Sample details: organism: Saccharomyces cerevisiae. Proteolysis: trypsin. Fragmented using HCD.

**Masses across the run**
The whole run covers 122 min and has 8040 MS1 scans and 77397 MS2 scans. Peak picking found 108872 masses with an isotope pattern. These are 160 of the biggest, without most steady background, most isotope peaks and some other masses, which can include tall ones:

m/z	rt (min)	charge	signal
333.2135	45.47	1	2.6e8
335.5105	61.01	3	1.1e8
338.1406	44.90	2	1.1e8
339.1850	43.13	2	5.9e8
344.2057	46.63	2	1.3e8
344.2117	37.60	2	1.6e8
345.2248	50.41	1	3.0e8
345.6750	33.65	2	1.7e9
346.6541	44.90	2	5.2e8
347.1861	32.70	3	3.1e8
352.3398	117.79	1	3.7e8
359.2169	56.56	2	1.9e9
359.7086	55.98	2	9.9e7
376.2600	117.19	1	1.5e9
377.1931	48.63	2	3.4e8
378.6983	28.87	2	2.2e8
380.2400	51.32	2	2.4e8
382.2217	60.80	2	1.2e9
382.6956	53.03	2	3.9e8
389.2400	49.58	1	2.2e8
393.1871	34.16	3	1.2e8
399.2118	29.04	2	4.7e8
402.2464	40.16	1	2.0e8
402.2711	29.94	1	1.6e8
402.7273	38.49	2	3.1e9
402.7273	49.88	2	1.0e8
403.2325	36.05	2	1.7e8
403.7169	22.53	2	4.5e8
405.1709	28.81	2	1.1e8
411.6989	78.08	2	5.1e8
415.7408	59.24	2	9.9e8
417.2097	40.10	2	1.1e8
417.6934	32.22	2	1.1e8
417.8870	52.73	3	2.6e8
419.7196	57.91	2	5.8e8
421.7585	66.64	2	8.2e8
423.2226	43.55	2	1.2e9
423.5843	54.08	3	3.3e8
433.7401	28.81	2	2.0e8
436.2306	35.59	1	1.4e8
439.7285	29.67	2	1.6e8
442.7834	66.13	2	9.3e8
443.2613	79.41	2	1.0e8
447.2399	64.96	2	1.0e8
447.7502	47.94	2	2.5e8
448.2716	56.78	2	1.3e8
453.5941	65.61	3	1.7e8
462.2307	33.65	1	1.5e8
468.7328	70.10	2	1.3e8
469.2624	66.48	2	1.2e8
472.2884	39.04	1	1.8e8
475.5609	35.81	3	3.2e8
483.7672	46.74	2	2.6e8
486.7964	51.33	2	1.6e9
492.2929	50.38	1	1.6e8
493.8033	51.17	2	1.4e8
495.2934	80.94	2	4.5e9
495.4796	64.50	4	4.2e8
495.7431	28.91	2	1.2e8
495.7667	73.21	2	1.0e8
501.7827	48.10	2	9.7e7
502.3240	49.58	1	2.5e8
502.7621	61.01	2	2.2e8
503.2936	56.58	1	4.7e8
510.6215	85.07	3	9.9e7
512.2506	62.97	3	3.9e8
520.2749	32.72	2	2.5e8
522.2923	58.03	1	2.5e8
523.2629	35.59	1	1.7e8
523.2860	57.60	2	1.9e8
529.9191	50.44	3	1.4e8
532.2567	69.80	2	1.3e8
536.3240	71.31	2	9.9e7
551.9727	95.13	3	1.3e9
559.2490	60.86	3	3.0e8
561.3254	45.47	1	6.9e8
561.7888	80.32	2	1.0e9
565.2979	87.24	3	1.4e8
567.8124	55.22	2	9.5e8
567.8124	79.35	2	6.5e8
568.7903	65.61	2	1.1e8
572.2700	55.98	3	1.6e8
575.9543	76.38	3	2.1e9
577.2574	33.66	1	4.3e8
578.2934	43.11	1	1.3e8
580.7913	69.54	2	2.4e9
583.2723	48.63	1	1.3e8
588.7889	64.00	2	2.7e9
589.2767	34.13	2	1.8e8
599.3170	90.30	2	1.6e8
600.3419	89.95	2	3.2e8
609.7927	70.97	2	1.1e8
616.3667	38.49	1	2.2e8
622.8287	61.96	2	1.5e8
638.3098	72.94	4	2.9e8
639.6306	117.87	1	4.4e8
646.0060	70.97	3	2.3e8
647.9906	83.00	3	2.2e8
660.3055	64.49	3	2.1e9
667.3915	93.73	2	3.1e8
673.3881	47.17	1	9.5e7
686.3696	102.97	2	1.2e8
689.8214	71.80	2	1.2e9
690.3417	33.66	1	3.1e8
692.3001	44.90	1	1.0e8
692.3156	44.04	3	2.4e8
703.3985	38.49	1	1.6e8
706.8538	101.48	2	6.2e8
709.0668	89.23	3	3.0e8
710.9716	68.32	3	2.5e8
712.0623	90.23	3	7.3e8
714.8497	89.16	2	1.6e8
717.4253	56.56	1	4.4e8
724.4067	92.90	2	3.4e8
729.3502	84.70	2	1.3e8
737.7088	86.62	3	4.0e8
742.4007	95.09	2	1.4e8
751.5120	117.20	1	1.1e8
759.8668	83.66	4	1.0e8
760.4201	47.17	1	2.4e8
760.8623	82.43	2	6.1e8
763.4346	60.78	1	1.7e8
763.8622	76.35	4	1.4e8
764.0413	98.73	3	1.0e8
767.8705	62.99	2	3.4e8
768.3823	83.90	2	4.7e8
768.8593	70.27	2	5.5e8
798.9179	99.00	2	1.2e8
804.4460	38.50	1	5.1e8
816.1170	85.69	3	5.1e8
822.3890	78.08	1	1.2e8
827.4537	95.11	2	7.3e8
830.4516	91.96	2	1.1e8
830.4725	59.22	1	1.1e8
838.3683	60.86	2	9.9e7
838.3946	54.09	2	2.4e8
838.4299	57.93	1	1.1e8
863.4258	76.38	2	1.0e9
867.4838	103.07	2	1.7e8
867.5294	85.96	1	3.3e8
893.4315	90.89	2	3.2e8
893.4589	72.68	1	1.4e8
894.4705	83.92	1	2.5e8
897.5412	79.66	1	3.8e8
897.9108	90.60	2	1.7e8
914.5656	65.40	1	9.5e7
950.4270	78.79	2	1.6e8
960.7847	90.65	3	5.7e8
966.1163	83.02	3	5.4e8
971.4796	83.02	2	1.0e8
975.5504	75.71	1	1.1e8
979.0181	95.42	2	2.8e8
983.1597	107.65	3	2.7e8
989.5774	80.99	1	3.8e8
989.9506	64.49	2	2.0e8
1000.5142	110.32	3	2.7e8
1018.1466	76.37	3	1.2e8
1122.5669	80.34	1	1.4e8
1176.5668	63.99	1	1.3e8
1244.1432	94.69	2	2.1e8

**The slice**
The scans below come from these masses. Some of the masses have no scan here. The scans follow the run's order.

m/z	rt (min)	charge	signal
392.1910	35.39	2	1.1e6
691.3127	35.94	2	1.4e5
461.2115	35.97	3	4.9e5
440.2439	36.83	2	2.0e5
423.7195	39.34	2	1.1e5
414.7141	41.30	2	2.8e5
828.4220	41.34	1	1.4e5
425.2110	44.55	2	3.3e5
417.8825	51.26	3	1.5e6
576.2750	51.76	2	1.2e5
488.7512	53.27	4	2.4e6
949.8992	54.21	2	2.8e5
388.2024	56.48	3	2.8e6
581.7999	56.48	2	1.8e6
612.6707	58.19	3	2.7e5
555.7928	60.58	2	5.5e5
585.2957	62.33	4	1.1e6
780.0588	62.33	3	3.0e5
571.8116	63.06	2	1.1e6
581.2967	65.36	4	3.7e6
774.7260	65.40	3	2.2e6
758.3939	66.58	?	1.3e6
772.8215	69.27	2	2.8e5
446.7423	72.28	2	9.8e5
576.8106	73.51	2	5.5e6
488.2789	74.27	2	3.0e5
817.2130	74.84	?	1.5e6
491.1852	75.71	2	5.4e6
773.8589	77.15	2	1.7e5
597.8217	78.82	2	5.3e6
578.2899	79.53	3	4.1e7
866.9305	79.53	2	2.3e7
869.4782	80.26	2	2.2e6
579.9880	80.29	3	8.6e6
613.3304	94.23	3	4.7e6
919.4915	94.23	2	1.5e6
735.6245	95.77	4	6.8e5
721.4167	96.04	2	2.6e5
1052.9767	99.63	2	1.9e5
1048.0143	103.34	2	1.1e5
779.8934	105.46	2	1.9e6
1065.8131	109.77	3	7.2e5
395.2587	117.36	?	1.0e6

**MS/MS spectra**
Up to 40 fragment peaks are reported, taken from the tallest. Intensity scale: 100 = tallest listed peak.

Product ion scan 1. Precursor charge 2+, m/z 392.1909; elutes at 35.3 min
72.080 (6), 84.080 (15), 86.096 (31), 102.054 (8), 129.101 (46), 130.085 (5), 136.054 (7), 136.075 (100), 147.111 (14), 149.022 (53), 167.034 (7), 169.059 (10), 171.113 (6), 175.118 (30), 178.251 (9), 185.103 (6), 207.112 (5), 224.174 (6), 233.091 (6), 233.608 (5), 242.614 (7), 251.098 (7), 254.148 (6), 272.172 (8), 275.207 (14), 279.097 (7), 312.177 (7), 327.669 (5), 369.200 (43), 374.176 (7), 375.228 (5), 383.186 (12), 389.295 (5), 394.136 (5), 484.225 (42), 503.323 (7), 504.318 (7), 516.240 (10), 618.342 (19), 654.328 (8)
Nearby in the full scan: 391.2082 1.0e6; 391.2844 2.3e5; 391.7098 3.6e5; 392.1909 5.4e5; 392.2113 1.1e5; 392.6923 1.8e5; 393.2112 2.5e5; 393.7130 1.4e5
Matched peaks: 175.118 [y1 +R] | 312.177 [y2 +H] | 369.200 [y3 +G] | 484.225 [y4 +D] | 242.614 [y4^2] | 654.328 [y6 +GL] | 327.669 [y6^2] | 233.608 [y4-18^2] | 169.059 [b2-18] | 102.054 [a1] | 383.186 [parent-18^2] | 86.096 [imm L/I]
Candidates, best first:
1. EGLDGHR - very strong

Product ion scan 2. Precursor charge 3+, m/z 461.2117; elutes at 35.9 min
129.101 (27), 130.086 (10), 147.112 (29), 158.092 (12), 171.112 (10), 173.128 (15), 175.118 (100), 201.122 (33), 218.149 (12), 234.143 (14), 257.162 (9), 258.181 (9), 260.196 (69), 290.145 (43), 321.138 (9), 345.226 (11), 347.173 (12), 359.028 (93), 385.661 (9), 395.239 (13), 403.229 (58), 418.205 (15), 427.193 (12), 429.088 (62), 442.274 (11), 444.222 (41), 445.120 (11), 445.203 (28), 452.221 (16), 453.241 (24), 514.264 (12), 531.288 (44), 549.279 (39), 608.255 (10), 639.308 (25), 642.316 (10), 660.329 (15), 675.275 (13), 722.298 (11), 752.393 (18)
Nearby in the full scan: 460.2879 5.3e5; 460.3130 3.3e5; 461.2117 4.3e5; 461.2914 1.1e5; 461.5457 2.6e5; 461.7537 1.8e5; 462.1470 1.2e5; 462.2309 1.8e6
Matched peaks: 175.118 [y1 +R] | 290.145 [y2 +D] | 403.229 [y3 +I] | 531.288 [y4 +Q] | 660.329 [y5 +E] | 347.173 [b3 +KAM(+15.99)] | 608.255 [b5 +M(+15.99)N] | 722.298 [b6 +N] | 158.092 [y1-17] | 514.264 [y4-17] | 642.316 [y5-18]
Candidates, best first:
1. KAM(+15.99)M(+15.99)NNEQIDR - very strong

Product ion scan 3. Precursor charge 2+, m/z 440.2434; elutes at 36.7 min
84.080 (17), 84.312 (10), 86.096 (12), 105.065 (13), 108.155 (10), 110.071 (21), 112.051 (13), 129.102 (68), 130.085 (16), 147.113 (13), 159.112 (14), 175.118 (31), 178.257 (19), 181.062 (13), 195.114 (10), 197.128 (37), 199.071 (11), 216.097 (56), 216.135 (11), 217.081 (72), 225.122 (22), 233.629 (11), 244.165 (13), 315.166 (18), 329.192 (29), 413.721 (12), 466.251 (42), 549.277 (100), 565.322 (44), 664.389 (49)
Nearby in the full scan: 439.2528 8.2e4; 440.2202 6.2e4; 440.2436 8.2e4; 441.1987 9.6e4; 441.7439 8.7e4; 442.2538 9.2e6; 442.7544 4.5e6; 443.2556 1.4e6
Matched peaks: 175.118 [y1 +R] | 329.192 [y3 +GP] | 466.251 [y4 +H] | 233.629 [y4^2] | 565.322 [y5 +V] | 664.389 [y6 +V] | 216.097 [b2 +SQ] | 315.166 [b3 +V] | 199.071 [b2-17] | 110.071 [imm H]
Candidates, best first:
1. SQVVHGPR - very strong

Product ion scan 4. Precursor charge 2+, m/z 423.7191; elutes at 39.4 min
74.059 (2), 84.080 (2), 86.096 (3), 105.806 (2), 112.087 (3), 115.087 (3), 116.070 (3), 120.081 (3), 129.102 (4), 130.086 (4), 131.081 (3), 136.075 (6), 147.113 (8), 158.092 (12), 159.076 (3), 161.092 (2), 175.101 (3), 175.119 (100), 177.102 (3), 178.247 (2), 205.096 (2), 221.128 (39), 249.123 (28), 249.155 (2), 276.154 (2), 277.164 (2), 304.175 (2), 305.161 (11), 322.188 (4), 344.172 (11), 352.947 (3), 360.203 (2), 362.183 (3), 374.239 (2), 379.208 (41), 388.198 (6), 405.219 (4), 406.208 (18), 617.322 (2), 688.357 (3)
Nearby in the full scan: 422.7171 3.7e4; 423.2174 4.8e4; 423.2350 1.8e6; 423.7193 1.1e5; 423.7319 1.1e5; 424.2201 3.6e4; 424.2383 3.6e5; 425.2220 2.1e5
Matched peaks: 147.113 [y1 +K] | 374.239 [y4 +GLG] | 617.322 [y6 +NE] | 688.357 [y7 +A] | 388.198 [y8^2 +S] | 159.076 [b2 +AS] | 129.102 [y1-18] | 130.086 [y1-17] | 131.081 [a2] | 84.080 [imm K-17] | 86.096 [imm L/I]
Candidates, best first:
1. ASANEGLGK - strong

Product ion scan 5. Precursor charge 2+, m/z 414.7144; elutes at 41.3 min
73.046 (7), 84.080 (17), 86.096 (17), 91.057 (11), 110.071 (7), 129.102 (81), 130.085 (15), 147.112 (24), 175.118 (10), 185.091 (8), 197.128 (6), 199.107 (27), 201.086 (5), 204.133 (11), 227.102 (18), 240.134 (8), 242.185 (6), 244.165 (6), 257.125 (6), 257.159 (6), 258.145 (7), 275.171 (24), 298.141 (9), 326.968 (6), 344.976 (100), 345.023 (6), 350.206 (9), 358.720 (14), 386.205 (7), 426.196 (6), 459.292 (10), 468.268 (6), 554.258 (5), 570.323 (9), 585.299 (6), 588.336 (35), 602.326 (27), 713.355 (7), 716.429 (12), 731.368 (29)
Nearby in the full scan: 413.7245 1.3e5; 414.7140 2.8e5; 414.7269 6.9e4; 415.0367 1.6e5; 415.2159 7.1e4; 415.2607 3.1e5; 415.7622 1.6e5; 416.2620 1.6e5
Matched peaks: 147.112 [y1 +K] | 275.171 [y2 +Q] | 602.326 [y5 +AQQ] | 731.368 [y6 +E] | 227.102 [b2 +PE] | 298.141 [b3 +A] | 426.196 [b4 +Q] | 554.258 [b5 +Q] | 129.102 [y1-18] | 130.085 [y1-17] | 257.159 [y2-18] | 258.145 [y2-17] | 386.205 [y3-17] | 585.299 [y5-17] | 713.355 [y6-18] | 199.107 [a2] | 84.080 [imm K-17]
Candidates, best first:
1. PEAQQQK - very strong

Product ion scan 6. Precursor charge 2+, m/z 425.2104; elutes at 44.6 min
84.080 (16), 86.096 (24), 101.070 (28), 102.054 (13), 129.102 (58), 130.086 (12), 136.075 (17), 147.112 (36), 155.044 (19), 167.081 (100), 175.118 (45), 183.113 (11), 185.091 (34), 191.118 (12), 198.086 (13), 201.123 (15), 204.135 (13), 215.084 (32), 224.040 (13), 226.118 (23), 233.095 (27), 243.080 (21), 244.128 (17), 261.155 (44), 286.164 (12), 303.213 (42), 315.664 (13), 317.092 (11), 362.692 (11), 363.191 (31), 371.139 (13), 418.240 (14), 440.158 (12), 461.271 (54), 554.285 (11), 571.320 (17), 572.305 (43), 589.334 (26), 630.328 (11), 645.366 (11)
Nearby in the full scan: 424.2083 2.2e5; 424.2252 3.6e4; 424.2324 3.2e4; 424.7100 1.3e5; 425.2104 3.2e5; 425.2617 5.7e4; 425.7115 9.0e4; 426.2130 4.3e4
Matched peaks: 147.112 [y1 +K] | 261.155 [y2 +N] | 461.271 [y4 +SL] | 589.334 [y5 +Q] | 129.102 [y1-18] | 130.086 [y1-17] | 244.128 [y2-17] | 571.320 [y5-18] | 572.305 [y5-17] | 286.164 [y5-18^2] | 243.080 [b2-18] | 371.139 [b3-18] | 102.054 [a1] | 233.095 [a2] | 84.080 [imm K-17] | 86.096 [imm L/I] | 101.070 [imm Q]
Candidates, best first:
1. EMQSLNK - very strong

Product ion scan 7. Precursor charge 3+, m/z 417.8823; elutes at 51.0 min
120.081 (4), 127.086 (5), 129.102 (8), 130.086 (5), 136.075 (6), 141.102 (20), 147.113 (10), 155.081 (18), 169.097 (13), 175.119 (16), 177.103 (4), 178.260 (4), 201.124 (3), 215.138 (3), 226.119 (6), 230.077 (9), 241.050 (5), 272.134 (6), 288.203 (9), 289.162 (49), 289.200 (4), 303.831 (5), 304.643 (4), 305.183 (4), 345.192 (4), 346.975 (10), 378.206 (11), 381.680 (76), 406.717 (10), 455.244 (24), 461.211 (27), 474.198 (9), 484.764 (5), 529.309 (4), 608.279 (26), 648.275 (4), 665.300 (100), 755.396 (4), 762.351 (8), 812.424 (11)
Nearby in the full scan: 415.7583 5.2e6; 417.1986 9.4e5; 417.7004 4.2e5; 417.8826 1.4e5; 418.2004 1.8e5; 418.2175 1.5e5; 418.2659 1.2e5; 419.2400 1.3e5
Matched peaks: 175.119 [y1 +R] | 529.309 [y4 +EKP] | 378.206 [y6^2 +PE] | 812.424 [y7 +G] | 406.717 [y7^2] | 455.244 [y8^2 +P] | 303.831 [y8^3] | 230.077 [b2 +ND]
Candidates, best first:
1. NDLPGPEEKPR - very strong
Another precursor seems to contribute: APGFGDNR (2+), giving 169.097 [b2] | 226.119 [b3] | 289.162 [y2] | 461.211 [y4] | 608.279 [y5] | 665.300 [y6] | 762.351 [y7]

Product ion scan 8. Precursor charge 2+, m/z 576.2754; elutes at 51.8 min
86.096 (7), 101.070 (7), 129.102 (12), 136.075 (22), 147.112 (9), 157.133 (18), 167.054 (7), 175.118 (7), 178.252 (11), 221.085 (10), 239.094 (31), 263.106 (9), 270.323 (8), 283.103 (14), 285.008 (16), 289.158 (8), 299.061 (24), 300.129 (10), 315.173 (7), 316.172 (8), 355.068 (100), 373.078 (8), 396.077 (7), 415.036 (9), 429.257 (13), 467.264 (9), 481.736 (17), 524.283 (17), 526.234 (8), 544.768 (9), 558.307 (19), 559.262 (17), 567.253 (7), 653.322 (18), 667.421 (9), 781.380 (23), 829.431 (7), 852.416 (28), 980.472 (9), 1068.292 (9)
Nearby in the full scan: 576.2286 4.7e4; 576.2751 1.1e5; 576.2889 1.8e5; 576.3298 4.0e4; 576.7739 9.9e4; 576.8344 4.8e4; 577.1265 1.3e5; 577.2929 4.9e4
Matched peaks: 175.118 [y1 +R] | 524.283 [y4 +YVS] | 653.322 [y5 +E] | 781.380 [y6 +Q] | 852.416 [y7 +A] | 980.472 [y8 +Q] | 300.129 [b3 +GNQ] | 481.736 [y8-18^2] | 283.103 [b3-17] | 101.070 [imm Q] | 136.075 [imm Y]
Candidates, best first:
1. GNQAQEYVSR - very strong

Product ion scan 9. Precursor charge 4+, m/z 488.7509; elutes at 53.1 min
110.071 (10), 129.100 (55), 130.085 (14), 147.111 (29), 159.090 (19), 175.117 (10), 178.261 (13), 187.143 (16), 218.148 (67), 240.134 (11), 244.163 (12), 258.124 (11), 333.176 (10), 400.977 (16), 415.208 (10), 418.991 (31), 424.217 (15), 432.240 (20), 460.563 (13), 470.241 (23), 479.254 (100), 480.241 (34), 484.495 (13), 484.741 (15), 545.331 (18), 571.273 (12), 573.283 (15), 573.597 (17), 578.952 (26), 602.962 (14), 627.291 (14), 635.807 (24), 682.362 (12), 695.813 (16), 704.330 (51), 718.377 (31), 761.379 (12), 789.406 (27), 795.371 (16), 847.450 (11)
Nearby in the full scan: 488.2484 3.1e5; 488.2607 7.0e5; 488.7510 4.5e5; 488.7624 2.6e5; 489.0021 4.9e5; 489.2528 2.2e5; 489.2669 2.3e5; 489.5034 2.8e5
Matched peaks: 147.111 [y1 +K] | 218.148 [y2 +A] | 333.176 [y3 +D] | 432.240 [y4 +V] | 545.331 [y5 +I] | 480.241 [y12^3] | 571.273 [b9^2] | 635.807 [b10^2 +E] | 704.330 [b11^2 +H] | 578.952 [b14^3 +IVD] | 129.100 [y1-18] | 130.085 [y1-17] | 415.208 [y4-17] | 240.134 [b2-17] | 627.291 [b10-17^2] | 695.813 [b11-17^2] | 484.495 [parent-17^4] | 479.254 [int. EHIV] | 110.071 [imm H]
Candidates, best first:
1. KQEQDQIRN(+0.98)EHIVDAK - weak
2. KQEQ(+0.98)DQIRNEHIVDAK - very weak
3. KQ(+0.98)EQDQIRNEHIVDAK - very weak
4. KQEQDQ(+0.98)IRNEHIVDAK - very weak

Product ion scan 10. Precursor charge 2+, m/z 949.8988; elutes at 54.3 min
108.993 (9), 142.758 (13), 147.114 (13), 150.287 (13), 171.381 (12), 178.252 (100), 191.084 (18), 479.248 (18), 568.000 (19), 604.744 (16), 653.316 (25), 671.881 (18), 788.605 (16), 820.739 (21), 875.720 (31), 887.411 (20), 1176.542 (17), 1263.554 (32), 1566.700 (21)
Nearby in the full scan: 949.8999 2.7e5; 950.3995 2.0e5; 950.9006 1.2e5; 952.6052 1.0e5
Matched peaks: 147.114 [y1 +K] | 479.248 [y5] | 653.316 [y7 +SS] | 887.411 [y9 +SF] | 1176.542 [y12 +STT] | 1263.554 [y13 +S] | 1566.700 [y16 +SSE] | 191.084 [a2]
Candidates, best first:
1. SMNSSESSTTSFSSGSTSK - strong

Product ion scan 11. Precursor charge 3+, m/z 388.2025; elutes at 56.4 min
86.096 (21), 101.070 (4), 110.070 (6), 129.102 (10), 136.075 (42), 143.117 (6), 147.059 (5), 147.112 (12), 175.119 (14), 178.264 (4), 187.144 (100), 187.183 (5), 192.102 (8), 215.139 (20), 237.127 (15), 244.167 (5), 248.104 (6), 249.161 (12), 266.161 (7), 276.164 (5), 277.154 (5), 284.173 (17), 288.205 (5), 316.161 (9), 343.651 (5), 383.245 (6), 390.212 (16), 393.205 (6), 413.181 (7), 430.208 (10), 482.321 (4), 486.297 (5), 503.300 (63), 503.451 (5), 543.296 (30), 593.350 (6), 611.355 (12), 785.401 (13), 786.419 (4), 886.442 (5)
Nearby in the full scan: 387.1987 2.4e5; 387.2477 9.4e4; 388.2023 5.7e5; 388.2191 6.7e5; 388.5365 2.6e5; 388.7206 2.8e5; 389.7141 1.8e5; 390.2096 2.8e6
Matched peaks: 147.112 [y1 +K] | 284.173 [y2 +H] | 383.245 [y3 +V] | 611.355 [y5 +EV] | 785.401 [y6 +C[+71.0371]] | 393.205 [y6^2] | 886.442 [y7 +T] | 277.154 [b2 +LY] | 129.102 [y1-18] | 266.161 [y2-18] | 593.350 [y5-18] | 249.161 [a2] | 86.096 [imm L/I] | 110.070 [imm H] | 136.075 [imm Y]
Candidates, best first:
1. LYTC[+71.0371]EVVHK - strong

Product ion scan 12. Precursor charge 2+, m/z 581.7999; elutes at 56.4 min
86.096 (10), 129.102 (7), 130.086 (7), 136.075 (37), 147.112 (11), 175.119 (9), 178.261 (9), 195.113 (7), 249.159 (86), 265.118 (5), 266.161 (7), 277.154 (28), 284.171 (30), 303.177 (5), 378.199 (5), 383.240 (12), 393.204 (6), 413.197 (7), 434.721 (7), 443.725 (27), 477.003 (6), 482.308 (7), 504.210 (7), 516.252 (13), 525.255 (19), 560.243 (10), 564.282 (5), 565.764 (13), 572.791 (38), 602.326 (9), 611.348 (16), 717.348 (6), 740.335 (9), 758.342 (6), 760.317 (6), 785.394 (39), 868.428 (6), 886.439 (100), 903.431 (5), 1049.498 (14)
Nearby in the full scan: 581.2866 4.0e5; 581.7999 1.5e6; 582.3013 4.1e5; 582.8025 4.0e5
Same neutral mass as scan 11, at another charge and at about the same time. Shared peaks include scan 11's b2, y1, y2, y3, y5, y6, y6^2 and y7.
Matched peaks: 147.112 [y1 +K] | 284.171 [y2 +H] | 383.240 [y3 +V] | 482.308 [y4 +V] | 611.348 [y5 +E] | 785.394 [y6 +C[+71.0371]] | 393.204 [y6^2] | 886.439 [y7 +T] | 443.725 [y7^2] | 1049.498 [y8 +Y] | 525.255 [y8^2] | 277.154 [b2 +LY] | 378.199 [b3 +T] | 129.102 [y1-18] | 130.086 [y1-17] | 266.161 [y2-18] | 868.428 [y7-18] | 434.721 [y7-18^2] | 516.252 [y8-18^2] | 249.159 [a2] | 572.791 [parent-18^2] | 265.118 [int. YT] | 504.210 [int. TC[+71.0371]EV] | 86.096 [imm L/I] | 136.075 [imm Y]
Candidates, best first:
1. LYTC[+71.0371]EVVHK - strong

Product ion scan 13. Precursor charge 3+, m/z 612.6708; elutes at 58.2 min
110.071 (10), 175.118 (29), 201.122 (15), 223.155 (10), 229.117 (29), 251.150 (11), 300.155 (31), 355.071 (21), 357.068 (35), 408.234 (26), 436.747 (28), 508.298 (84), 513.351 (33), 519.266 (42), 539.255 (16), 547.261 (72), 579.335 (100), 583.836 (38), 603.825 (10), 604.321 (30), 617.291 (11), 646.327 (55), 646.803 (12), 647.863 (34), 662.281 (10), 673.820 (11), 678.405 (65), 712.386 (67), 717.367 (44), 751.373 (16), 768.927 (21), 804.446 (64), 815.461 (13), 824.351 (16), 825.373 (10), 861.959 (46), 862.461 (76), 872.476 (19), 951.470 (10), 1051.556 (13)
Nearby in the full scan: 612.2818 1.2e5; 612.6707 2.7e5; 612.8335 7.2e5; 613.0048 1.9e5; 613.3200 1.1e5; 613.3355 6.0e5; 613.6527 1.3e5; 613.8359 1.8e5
Matched peaks: 175.118 [y1 +R] | 513.351 [y4 +KPL] | 583.836 [y10^2] | 647.863 [y11^2 +Q] | 712.386 [y12^2 +E] | 768.927 [y13^2 +I] | 804.446 [y14^2 +A] | 861.959 [y15^2 +D] | 229.117 [b2 +ID] | 300.155 [b3 +A] | 717.367 [b13-18^2] | 201.122 [a2] | 862.461 [y15^2+i]
Candidates, best first:
1. IDAIEQPSRPTDKPLR - very strong

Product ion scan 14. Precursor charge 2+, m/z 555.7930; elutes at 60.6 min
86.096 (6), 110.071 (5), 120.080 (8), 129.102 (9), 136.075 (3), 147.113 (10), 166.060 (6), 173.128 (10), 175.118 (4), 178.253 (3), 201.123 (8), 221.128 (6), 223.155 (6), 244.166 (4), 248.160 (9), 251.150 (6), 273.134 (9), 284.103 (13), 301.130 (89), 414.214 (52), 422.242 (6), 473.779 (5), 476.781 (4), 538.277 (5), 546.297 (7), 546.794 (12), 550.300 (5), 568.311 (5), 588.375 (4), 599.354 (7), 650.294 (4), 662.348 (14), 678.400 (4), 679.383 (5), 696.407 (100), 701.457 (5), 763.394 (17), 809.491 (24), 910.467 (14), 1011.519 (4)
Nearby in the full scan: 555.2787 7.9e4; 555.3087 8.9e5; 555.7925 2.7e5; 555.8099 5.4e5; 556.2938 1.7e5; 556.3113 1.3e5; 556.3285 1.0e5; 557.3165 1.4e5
Matched peaks: 147.113 [y1 +K] | 662.348 [y7] | 763.394 [y8 +T] | 910.467 [y9 +F] | 1011.519 [y10 +T] | 201.123 [b2 +VT] | 129.102 [y1-18] | 173.128 [a2] | 546.794 [parent-18^2] | 120.080 [imm F]
Candidates, best first:
1. VTFTGSTNVGK - very strong

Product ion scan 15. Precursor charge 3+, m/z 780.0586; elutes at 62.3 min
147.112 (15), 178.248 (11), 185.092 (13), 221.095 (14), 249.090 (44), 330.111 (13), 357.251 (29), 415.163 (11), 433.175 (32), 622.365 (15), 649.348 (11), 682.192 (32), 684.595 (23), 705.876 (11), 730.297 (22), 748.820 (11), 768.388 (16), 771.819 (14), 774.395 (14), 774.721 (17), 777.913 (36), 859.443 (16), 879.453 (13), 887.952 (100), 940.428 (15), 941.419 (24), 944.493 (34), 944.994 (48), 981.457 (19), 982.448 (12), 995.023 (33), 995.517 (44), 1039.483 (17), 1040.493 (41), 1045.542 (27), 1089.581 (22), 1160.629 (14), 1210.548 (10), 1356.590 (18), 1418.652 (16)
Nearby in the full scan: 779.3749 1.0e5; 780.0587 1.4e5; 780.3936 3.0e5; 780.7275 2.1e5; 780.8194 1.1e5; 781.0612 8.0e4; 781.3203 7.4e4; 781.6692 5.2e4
Matched peaks: 147.112 [y1 +K] | 357.251 [y3 +PL] | 622.365 [y6 +HGA] | 1089.581 [y11] | 1160.629 [y12 +A] | 649.348 [y13^2 +H] | 705.876 [y14^2 +L] | 777.913 [y16^2 +GS] | 859.443 [y17^2 +Y] | 887.952 [y18^2 +G] | 944.493 [y19^2 +I] | 995.023 [y20^2 +T] | 1045.542 [y21^2 +T] | 249.090 [b2 +M(+15.99)T] | 879.453 [y18-17^2] | 185.092 [b2-64] | 433.175 [b4-18] | 982.448 [b20-18^2] | 221.095 [a2] | 774.395 [parent-17^3] | 944.994 [y19^2+i] | 995.517 [y20^2+i]
Candidates, best first:
1. M(+15.99)TTTIGYGSLHAGSHSVHGAPLK - very strong

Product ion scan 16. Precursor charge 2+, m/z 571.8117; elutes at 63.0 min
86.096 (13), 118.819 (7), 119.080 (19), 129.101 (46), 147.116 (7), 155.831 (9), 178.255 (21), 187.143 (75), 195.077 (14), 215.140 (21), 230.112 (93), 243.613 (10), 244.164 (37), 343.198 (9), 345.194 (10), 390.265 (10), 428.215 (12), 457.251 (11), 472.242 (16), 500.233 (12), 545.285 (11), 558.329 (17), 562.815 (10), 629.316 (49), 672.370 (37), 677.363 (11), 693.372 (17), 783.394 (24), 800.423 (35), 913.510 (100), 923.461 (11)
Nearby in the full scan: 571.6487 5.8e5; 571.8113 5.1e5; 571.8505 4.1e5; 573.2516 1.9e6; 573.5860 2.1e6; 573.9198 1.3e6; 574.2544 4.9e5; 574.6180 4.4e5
Matched peaks: 244.164 [y2 +PK] | 558.329 [y5 +GEK] | 672.370 [y6 +N] | 800.423 [y7 +Q] | 913.510 [y8 +L] | 457.251 [y8^2] | 230.112 [b2 +TQ] | 343.198 [b3 +L] | 129.101 [y1-18] | 783.394 [y7-17] | 562.815 [parent-18^2] | 86.096 [imm L/I]
Candidates, best first:
1. TQLQNGEKPK - very strong

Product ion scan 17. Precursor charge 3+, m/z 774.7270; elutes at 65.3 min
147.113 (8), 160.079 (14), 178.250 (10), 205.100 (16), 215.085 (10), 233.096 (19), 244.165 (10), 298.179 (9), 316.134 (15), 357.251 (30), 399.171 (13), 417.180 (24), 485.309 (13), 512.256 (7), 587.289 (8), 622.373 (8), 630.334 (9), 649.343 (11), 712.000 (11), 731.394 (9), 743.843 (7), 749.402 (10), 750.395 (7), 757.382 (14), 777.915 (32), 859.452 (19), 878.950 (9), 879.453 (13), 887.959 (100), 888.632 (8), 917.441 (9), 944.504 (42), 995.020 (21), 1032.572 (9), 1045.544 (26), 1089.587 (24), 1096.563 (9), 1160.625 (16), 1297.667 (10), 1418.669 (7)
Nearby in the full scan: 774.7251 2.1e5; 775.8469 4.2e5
Against scan 15, this peptide measures about 15.99 Da lighter. The peaks in common include that scan's y12, y13^2, y16^2, y17^2, y18^2, y19^2, y20^2 and y21^2. Moved by the same mass: scan 15's b2 to 233.096.
Matched peaks: 147.113 [y1 +K] | 357.251 [y3 +PL] | 485.309 [y5 +GA] | 622.373 [y6 +H] | 1032.572 [y10] | 1089.587 [y11 +G] | 1160.625 [y12 +A] | 1297.667 [y13 +H] | 649.343 [y13^2] | 749.402 [y15^2 +SL] | 777.915 [y16^2 +G] | 859.452 [y17^2 +Y] | 887.959 [y18^2 +G] | 944.504 [y19^2 +I] | 995.020 [y20^2 +T] | 1045.544 [y21^2 +T] | 233.096 [b2 +MT] | 878.950 [y18-18^2] | 879.453 [y18-17^2] | 215.085 [b2-18] | 316.134 [b3-18] | 417.180 [b4-18] | 587.289 [b6-18] | 205.100 [a2]
Candidates, best first:
1. MTTTIGYGSLHAGSHSVHGAPLK - very strong

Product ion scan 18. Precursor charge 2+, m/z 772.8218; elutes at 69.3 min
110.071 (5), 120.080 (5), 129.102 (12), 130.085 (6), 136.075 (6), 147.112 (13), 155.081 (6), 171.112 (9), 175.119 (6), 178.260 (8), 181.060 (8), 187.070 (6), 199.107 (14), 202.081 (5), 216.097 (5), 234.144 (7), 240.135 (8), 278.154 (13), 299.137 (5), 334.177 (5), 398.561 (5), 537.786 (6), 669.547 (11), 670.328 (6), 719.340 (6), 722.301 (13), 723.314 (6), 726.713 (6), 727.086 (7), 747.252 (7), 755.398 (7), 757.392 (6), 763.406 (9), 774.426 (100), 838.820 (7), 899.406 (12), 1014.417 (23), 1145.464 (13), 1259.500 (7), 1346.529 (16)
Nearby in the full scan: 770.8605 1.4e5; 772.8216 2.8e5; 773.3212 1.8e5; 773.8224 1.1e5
Matched peaks: 147.112 [y1 +K] | 278.154 [y2 +M] | 670.328 [y6] | 899.406 [y8 +DN] | 1014.417 [y9 +D] | 1145.464 [y10 +M] | 1259.500 [y11 +N] | 1346.529 [y12 +S] | 722.301 [y13^2 +P] | 199.107 [b2 +TP] | 129.102 [y1-18] | 130.085 [y1-17] | 171.112 [a2] | 299.137 [int. PSN] | 120.080 [imm F]
Candidates, best first:
1. TPSNMDDNTSGFMK - very strong

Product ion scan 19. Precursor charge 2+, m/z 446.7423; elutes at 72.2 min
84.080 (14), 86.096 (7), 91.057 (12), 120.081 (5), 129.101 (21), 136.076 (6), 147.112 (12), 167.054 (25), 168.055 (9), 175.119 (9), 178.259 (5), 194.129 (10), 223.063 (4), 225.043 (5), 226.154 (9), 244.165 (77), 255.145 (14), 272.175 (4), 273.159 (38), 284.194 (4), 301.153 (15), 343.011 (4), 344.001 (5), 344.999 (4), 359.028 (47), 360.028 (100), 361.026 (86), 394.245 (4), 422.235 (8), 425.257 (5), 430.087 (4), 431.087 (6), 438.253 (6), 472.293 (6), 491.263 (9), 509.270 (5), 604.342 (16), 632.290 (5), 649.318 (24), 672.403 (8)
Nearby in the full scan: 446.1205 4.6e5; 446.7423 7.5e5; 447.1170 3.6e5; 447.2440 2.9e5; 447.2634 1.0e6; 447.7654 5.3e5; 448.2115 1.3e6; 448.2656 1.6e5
Matched peaks: -
Candidates, best first: no reliable match

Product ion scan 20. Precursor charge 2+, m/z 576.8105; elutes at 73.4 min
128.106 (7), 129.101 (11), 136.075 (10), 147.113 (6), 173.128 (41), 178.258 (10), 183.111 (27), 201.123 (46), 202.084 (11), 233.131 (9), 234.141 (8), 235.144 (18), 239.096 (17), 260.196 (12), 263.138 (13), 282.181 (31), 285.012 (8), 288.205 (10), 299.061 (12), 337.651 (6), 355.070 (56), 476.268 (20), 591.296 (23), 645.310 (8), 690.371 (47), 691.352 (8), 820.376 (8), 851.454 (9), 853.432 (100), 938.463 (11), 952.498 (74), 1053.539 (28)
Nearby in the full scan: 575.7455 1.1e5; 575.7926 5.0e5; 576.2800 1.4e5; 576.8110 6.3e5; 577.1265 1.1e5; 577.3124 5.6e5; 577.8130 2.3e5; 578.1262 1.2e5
Matched peaks: 147.113 [y1 +K] | 260.196 [y2 +L] | 476.268 [y4 +SE] | 591.296 [y5 +D] | 690.371 [y6 +V] | 853.432 [y7 +Y] | 952.498 [y8 +V] | 1053.539 [y9 +T] | 201.123 [b2 +VT] | 129.101 [y1-18] | 183.111 [b2-18] | 282.181 [b3-18] | 173.128 [a2] | 235.144 [int. VY-28] | 263.138 [int. VY] | 136.075 [imm Y]
Candidates, best first:
1. VTVYVDSELK - very strong

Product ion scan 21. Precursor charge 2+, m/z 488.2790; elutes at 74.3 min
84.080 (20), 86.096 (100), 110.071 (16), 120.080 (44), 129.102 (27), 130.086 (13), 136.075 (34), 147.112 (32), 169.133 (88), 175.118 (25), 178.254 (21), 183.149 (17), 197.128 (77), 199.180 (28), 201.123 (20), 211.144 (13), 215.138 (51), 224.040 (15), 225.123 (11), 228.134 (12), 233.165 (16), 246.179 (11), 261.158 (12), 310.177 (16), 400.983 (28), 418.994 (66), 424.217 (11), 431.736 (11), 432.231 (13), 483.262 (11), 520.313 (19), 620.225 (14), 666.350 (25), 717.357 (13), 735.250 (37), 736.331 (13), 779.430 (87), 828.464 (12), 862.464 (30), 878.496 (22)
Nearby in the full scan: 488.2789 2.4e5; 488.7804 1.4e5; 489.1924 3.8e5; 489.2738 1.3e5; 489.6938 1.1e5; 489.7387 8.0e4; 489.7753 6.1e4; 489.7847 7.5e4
Matched peaks: 147.112 [y1 +K] | 310.177 [y2 +Y] | 424.217 [y3 +N] | 666.350 [y5 +LE] | 779.430 [y6 +L] | 878.496 [y7 +V] | 197.128 [b2 +PV] | 129.102 [y1-18] | 130.086 [y1-17] | 169.133 [a2] | 84.080 [imm K-17] | 86.096 [imm L/I] | 136.075 [imm Y]
Candidates, best first:
1. PVLLENYK - very strong

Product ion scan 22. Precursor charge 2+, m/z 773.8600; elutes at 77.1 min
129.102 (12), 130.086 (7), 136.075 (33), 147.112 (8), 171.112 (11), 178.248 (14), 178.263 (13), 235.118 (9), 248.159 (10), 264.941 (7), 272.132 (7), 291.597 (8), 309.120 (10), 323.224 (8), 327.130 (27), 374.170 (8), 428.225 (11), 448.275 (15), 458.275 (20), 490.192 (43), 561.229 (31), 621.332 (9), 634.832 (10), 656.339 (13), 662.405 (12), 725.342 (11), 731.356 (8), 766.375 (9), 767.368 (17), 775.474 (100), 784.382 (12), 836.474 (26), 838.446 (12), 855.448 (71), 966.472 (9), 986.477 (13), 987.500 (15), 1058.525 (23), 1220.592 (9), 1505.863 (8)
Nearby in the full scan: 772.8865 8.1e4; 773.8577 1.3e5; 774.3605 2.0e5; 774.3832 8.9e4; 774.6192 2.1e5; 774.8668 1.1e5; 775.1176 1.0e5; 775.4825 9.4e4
Matched peaks: 458.275 [y4] | 621.332 [y5 +Y] | 855.448 [y7 +PH] | 428.225 [y7^2] | 986.477 [y8 +M] | 1220.592 [y10 +YA] | 327.130 [b3 +(-17.03)-QSQ] | 490.192 [b4 +Y] | 561.229 [b5 +A] | 309.120 [b3-18] | 136.075 [imm Y]
Candidates, best first:
1. (-17.03)-QSQYAMPHYPSVR - very strong

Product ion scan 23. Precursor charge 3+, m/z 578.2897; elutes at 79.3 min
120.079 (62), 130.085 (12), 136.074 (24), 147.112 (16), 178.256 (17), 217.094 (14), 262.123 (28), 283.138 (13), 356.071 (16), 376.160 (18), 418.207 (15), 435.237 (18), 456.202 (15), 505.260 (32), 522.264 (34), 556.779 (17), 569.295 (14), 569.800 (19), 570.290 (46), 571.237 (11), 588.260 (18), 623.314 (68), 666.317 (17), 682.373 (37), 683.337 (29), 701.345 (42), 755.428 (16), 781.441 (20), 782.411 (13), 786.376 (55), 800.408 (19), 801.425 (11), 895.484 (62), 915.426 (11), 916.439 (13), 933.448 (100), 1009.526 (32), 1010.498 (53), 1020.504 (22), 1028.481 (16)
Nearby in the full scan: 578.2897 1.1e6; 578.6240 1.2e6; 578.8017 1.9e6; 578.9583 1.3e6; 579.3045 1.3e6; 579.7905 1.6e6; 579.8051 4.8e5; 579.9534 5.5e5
Matched peaks: 435.237 [y3 +PYR] | 522.264 [y4 +S] | 623.314 [y5 +T] | 786.376 [y6 +Y] | 933.448 [y7 +F] | 588.260 [b5] | 701.345 [b6 +I] | 800.408 [b7 +V] | 418.207 [y3-17] | 915.426 [y7-18] | 456.202 [b4-18] | 571.237 [b5-17] | 683.337 [b6-18] | 782.411 [b7-18] | 120.079 [imm F] | 136.074 [imm Y]
Candidates, best first:
1. EKDTNIVFYTSPYR - very strong

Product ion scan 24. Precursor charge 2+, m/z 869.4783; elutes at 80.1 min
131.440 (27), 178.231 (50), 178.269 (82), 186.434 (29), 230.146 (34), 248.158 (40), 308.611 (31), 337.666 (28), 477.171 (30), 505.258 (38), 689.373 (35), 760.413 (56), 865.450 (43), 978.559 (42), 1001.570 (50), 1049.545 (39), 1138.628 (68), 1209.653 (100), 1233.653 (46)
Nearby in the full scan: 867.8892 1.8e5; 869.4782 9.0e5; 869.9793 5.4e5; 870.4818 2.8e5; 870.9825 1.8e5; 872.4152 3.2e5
Matched peaks: 248.158 [y2 +TK] | 505.258 [y4 +EQ] | 689.373 [y6 +LA] | 760.413 [y7 +A] | 1001.570 [y9 +QI] | 1138.628 [y10 +H] | 1209.653 [y11 +A] | 865.450 [b8] | 230.146 [y2-18]
Candidates, best first:
1. TTLNVAHQIALAEQTK - very strong

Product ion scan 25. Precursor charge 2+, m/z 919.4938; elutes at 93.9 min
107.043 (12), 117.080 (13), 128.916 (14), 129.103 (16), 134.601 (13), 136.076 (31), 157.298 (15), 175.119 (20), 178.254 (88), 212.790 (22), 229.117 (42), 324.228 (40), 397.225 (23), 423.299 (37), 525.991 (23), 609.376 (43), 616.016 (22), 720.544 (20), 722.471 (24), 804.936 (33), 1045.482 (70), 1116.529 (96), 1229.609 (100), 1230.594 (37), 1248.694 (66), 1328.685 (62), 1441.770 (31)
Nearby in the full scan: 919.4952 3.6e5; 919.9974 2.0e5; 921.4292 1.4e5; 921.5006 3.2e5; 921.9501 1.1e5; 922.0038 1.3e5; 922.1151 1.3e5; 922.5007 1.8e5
Matched peaks: 1045.482 [y10] | 1116.529 [y11 +A] | 1229.609 [y12 +I] | 1328.685 [y13 +V] | 1441.770 [y14 +L] | 397.225 [b3 +WPL] | 609.376 [b5 +LV] | 722.471 [b6 +I] | 129.103 [y1-18] | 229.117 [int. DI] | 324.228 [int. PLL] | 423.299 [int. PLLV]
Candidates, best first:
1. WPLLVIAGSSSQSDIHK - strong

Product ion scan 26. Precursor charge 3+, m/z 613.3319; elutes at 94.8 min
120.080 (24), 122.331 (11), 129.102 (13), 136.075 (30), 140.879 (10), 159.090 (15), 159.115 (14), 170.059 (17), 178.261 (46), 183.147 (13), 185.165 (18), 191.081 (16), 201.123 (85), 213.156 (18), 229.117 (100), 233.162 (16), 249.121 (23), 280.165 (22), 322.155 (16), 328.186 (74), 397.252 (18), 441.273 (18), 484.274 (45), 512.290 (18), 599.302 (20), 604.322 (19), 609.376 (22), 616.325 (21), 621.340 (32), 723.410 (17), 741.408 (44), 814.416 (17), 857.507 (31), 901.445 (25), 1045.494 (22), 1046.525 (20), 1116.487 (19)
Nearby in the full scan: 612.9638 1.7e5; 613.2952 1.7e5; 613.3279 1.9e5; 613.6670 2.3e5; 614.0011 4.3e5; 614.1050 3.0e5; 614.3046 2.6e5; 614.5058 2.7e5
Matched peaks: 397.252 [y3 +IHK] | 512.290 [y4 +D] | 814.416 [y7 +SQS] | 901.445 [y8 +S] | 1045.494 [y10 +GS] | 609.376 [b5] | 129.102 [y1-18] | 159.090 [imm W]
Candidates, best first:
1. WPLLVIAGSSSQSDIHK - strong

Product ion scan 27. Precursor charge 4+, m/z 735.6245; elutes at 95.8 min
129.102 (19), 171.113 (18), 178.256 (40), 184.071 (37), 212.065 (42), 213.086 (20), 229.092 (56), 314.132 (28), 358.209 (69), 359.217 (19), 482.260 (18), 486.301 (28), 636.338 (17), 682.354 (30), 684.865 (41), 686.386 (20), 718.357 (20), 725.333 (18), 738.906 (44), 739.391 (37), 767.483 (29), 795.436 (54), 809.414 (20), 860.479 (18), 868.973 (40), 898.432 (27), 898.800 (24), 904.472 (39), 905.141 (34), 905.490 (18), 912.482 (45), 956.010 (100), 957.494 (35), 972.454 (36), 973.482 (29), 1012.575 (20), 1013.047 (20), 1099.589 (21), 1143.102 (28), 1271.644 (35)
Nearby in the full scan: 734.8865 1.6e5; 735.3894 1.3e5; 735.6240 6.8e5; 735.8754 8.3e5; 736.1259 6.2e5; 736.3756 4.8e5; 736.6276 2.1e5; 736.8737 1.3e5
Matched peaks: 358.209 [y3 +PNK] | 486.301 [y4 +K] | 767.483 [y7 +PAI] | 682.354 [y12^2] | 738.906 [y13^2 +L] | 795.436 [y14^2 +I] | 868.973 [y15^2 +F] | 912.482 [y16^2 +S] | 956.010 [y17^2 +S] | 1099.589 [y20^2 +SSL] | 1143.102 [y21^2 +S] | 904.472 [y25^3] | 229.092 [b2 +NN] | 129.102 [y1-18] | 212.065 [b2-17] | 213.086 [int. PD]
Candidates, best first:
1. NNPDTLSSSLSSFILSNHEEPAIKPNK - strong

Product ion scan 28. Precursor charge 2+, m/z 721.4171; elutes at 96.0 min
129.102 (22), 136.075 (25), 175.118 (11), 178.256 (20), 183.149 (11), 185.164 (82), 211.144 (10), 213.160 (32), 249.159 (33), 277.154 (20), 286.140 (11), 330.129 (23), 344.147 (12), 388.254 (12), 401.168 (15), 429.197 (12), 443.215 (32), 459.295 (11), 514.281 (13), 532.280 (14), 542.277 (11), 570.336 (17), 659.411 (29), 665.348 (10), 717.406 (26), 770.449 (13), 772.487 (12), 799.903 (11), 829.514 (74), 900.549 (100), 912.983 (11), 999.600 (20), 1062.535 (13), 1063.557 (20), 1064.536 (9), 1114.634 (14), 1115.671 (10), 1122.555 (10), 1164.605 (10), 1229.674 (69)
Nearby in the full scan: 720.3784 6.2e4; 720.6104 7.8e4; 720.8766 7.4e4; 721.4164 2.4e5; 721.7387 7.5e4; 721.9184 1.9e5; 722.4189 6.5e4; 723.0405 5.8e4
Matched peaks: 388.254 [y4] | 459.295 [y5 +A] | 659.411 [y7 +SI] | 772.487 [y8 +I] | 829.514 [y9 +G] | 900.549 [y10 +A] | 999.600 [y11 +V] | 1114.634 [y12 +D] | 1229.674 [y13 +D] | 213.160 [b2 +VI] | 443.215 [b4 +DD] | 542.277 [b5 +V] | 129.102 [y1-18] | 1164.605 [b13-18] | 185.164 [a2] | 286.140 [int. DVA] | 330.129 [int. DDV] | 344.147 [int. IDD] | 401.168 [int. DDVA]
Candidates, best first:
1. VIDDVAGISIAGALK - very strong

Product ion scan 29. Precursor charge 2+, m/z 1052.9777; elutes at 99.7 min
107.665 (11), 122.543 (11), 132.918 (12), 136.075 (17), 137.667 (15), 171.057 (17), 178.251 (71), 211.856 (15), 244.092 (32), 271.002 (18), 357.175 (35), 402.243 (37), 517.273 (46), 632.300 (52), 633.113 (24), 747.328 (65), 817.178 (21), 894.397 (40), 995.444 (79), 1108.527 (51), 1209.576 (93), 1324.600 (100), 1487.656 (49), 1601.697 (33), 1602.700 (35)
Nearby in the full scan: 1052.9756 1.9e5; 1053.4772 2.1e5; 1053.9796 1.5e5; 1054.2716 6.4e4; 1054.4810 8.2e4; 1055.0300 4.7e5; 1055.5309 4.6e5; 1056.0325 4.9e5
Matched peaks: 402.243 [y3 +LNR] | 517.273 [y4 +D] | 632.300 [y5 +D] | 747.328 [y6 +D] | 894.397 [y7 +F] | 995.444 [y8 +T] | 1108.527 [y9 +L] | 1209.576 [y10 +T] | 1324.600 [y11 +D] | 1487.656 [y12 +Y] | 1601.697 [y13 +N] | 357.175 [b3 +LDQ] | 244.092 [int. DQ] | 136.075 [imm Y] | 1602.700 [y13+i]
Candidates, best first:
1. LDQFNYDTLTFDDDLNR - very strong

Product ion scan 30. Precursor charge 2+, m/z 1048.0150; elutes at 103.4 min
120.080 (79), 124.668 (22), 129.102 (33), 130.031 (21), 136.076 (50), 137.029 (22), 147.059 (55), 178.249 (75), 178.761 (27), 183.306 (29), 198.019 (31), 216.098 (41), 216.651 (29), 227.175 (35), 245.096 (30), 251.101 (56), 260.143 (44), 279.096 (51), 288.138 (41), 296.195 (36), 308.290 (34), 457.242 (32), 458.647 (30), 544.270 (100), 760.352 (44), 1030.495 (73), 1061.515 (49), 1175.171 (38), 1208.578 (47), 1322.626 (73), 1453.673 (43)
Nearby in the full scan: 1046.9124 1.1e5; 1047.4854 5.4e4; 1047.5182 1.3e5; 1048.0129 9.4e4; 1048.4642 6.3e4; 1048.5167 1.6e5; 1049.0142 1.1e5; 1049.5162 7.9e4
Matched peaks: 544.270 [y5] | 760.352 [y7 +TD] | 1061.515 [y10 +STL] | 1208.578 [y11 +F] | 1322.626 [y12 +N] | 1453.673 [y13 +M] | 227.175 [b2 +LL] | 129.102 [y1-18] | 120.080 [imm F]
Candidates, best first:
1. LLC[+71.0371]LQMNFSTLTDGPNEK - strong

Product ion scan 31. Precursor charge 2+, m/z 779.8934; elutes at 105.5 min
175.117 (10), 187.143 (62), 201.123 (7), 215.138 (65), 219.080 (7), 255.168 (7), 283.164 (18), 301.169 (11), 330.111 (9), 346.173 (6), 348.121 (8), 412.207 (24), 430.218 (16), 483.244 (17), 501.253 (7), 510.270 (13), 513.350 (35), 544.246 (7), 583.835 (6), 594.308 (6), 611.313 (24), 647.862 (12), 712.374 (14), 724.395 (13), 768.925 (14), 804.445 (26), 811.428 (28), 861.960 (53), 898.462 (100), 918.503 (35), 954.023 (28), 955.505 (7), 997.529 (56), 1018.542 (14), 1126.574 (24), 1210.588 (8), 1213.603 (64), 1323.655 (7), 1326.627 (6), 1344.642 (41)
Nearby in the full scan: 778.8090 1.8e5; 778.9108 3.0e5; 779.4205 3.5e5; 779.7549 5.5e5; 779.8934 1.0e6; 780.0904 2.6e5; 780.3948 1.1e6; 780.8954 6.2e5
Matched peaks: 175.117 [y1 +R] | 510.270 [y4 +SFT] | 611.313 [y5 +T] | 724.395 [y6 +L] | 811.428 [y7 +S] | 898.462 [y8 +S] | 997.529 [y9 +V] | 1126.574 [y10 +E] | 1213.603 [y11 +S] | 1344.642 [y12 +M] | 215.138 [b2 +TL] | 346.173 [b3 +M] | 1326.627 [y12-18] | 544.246 [b5-18] | 187.143 [a2] | 201.123 [int. SL] | 219.080 [int. MS] | 330.111 [int. MSE-18] | 348.121 [int. MSE]
Candidates, best first:
1. TLMSEVSSLTSFTR - very strong

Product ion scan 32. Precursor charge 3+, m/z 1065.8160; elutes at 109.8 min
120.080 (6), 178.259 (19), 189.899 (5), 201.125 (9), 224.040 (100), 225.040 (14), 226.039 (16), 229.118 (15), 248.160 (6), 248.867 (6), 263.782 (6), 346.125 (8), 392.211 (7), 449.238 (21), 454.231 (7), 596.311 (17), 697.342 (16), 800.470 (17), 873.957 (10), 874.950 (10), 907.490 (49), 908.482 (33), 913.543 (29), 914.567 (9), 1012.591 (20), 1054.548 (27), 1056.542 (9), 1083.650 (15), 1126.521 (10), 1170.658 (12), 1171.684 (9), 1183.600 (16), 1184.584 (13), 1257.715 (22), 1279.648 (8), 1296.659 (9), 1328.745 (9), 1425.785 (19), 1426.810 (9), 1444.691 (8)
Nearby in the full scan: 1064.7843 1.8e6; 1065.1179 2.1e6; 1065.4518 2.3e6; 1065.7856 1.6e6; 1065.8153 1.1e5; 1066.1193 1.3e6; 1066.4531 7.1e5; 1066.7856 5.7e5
Matched peaks: 248.160 [y2 +TK] | 392.211 [y4 +SG] | 449.238 [y5 +G] | 596.311 [y6 +F] | 697.342 [y7 +T] | 907.490 [y9 +PL] | 201.125 [b2 +SL] | 120.080 [imm F]
Candidates, best first:
1. SLEPEDFGLYYC[+71.0371]QQHNEYPLTFGSGTK via the M+1 peak - weak
2. SLEPEDFGLYYC[+71.0371]QQHN[+0.9840]EYPLTFGSGTK - very weak
3. SLEPEDFGLYYC[+71.0371]QQ[+0.9840]HNEYPLTFGSGTK - very weak
4. SLEPEDFGLYYC[+71.0371]Q[+0.9840]QHNEYPLTFGSGTK - very weak

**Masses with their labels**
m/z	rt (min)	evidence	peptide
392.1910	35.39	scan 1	EGLDGHR
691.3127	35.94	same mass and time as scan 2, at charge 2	KAM(+15.99)M(+15.99)NNEQIDR
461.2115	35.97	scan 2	KAM(+15.99)M(+15.99)NNEQIDR
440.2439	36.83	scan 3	SQVVHGPR
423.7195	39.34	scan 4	ASANEGLGK
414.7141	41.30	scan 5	PEAQQQK
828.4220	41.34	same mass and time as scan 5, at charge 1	PEAQQQK
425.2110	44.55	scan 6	EMQSLNK
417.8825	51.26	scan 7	NDLPGPEEKPR
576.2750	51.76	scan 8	GNQAQEYVSR
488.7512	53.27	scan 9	KQEQDQIRN(+0.98)EHIVDAK (site uncertain)
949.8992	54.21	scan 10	SMNSSESSTTSFSSGSTSK
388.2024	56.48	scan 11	LYTC[+71.0371]EVVHK
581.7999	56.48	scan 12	LYTC[+71.0371]EVVHK
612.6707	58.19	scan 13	IDAIEQPSRPTDKPLR
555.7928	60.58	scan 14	VTFTGSTNVGK
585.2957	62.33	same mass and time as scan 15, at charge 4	M(+15.99)TTTIGYGSLHAGSHSVHGAPLK
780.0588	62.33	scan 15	M(+15.99)TTTIGYGSLHAGSHSVHGAPLK
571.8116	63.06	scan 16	TQLQNGEKPK
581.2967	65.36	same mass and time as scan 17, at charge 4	MTTTIGYGSLHAGSHSVHGAPLK
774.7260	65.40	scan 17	MTTTIGYGSLHAGSHSVHGAPLK
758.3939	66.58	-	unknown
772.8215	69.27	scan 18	TPSNMDDNTSGFMK
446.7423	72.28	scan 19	unknown
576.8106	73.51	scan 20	VTVYVDSELK
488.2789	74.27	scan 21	PVLLENYK
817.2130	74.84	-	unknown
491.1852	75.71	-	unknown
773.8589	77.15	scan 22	(-17.03)-QSQYAMPHYPSVR
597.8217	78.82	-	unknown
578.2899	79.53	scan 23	EKDTNIVFYTSPYR
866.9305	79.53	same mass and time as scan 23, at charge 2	EKDTNIVFYTSPYR
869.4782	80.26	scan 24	TTLNVAHQIALAEQTK
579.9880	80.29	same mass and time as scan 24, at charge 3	TTLNVAHQIALAEQTK
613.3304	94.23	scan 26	WPLLVIAGSSSQSDIHK
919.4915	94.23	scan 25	WPLLVIAGSSSQSDIHK
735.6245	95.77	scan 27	NNPDTLSSSLSSFILSNHEEPAIKPNK
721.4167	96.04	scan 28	VIDDVAGISIAGALK
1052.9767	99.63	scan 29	LDQFNYDTLTFDDDLNR
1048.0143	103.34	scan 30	LLC[+71.0371]LQMNFSTLTDGPNEK
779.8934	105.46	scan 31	TLMSEVSSLTSFTR
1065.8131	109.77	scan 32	SLEPEDFGLYYC[+71.0371]QQHNEYPLTFGSGTK via the M+1 peak (uncertain)
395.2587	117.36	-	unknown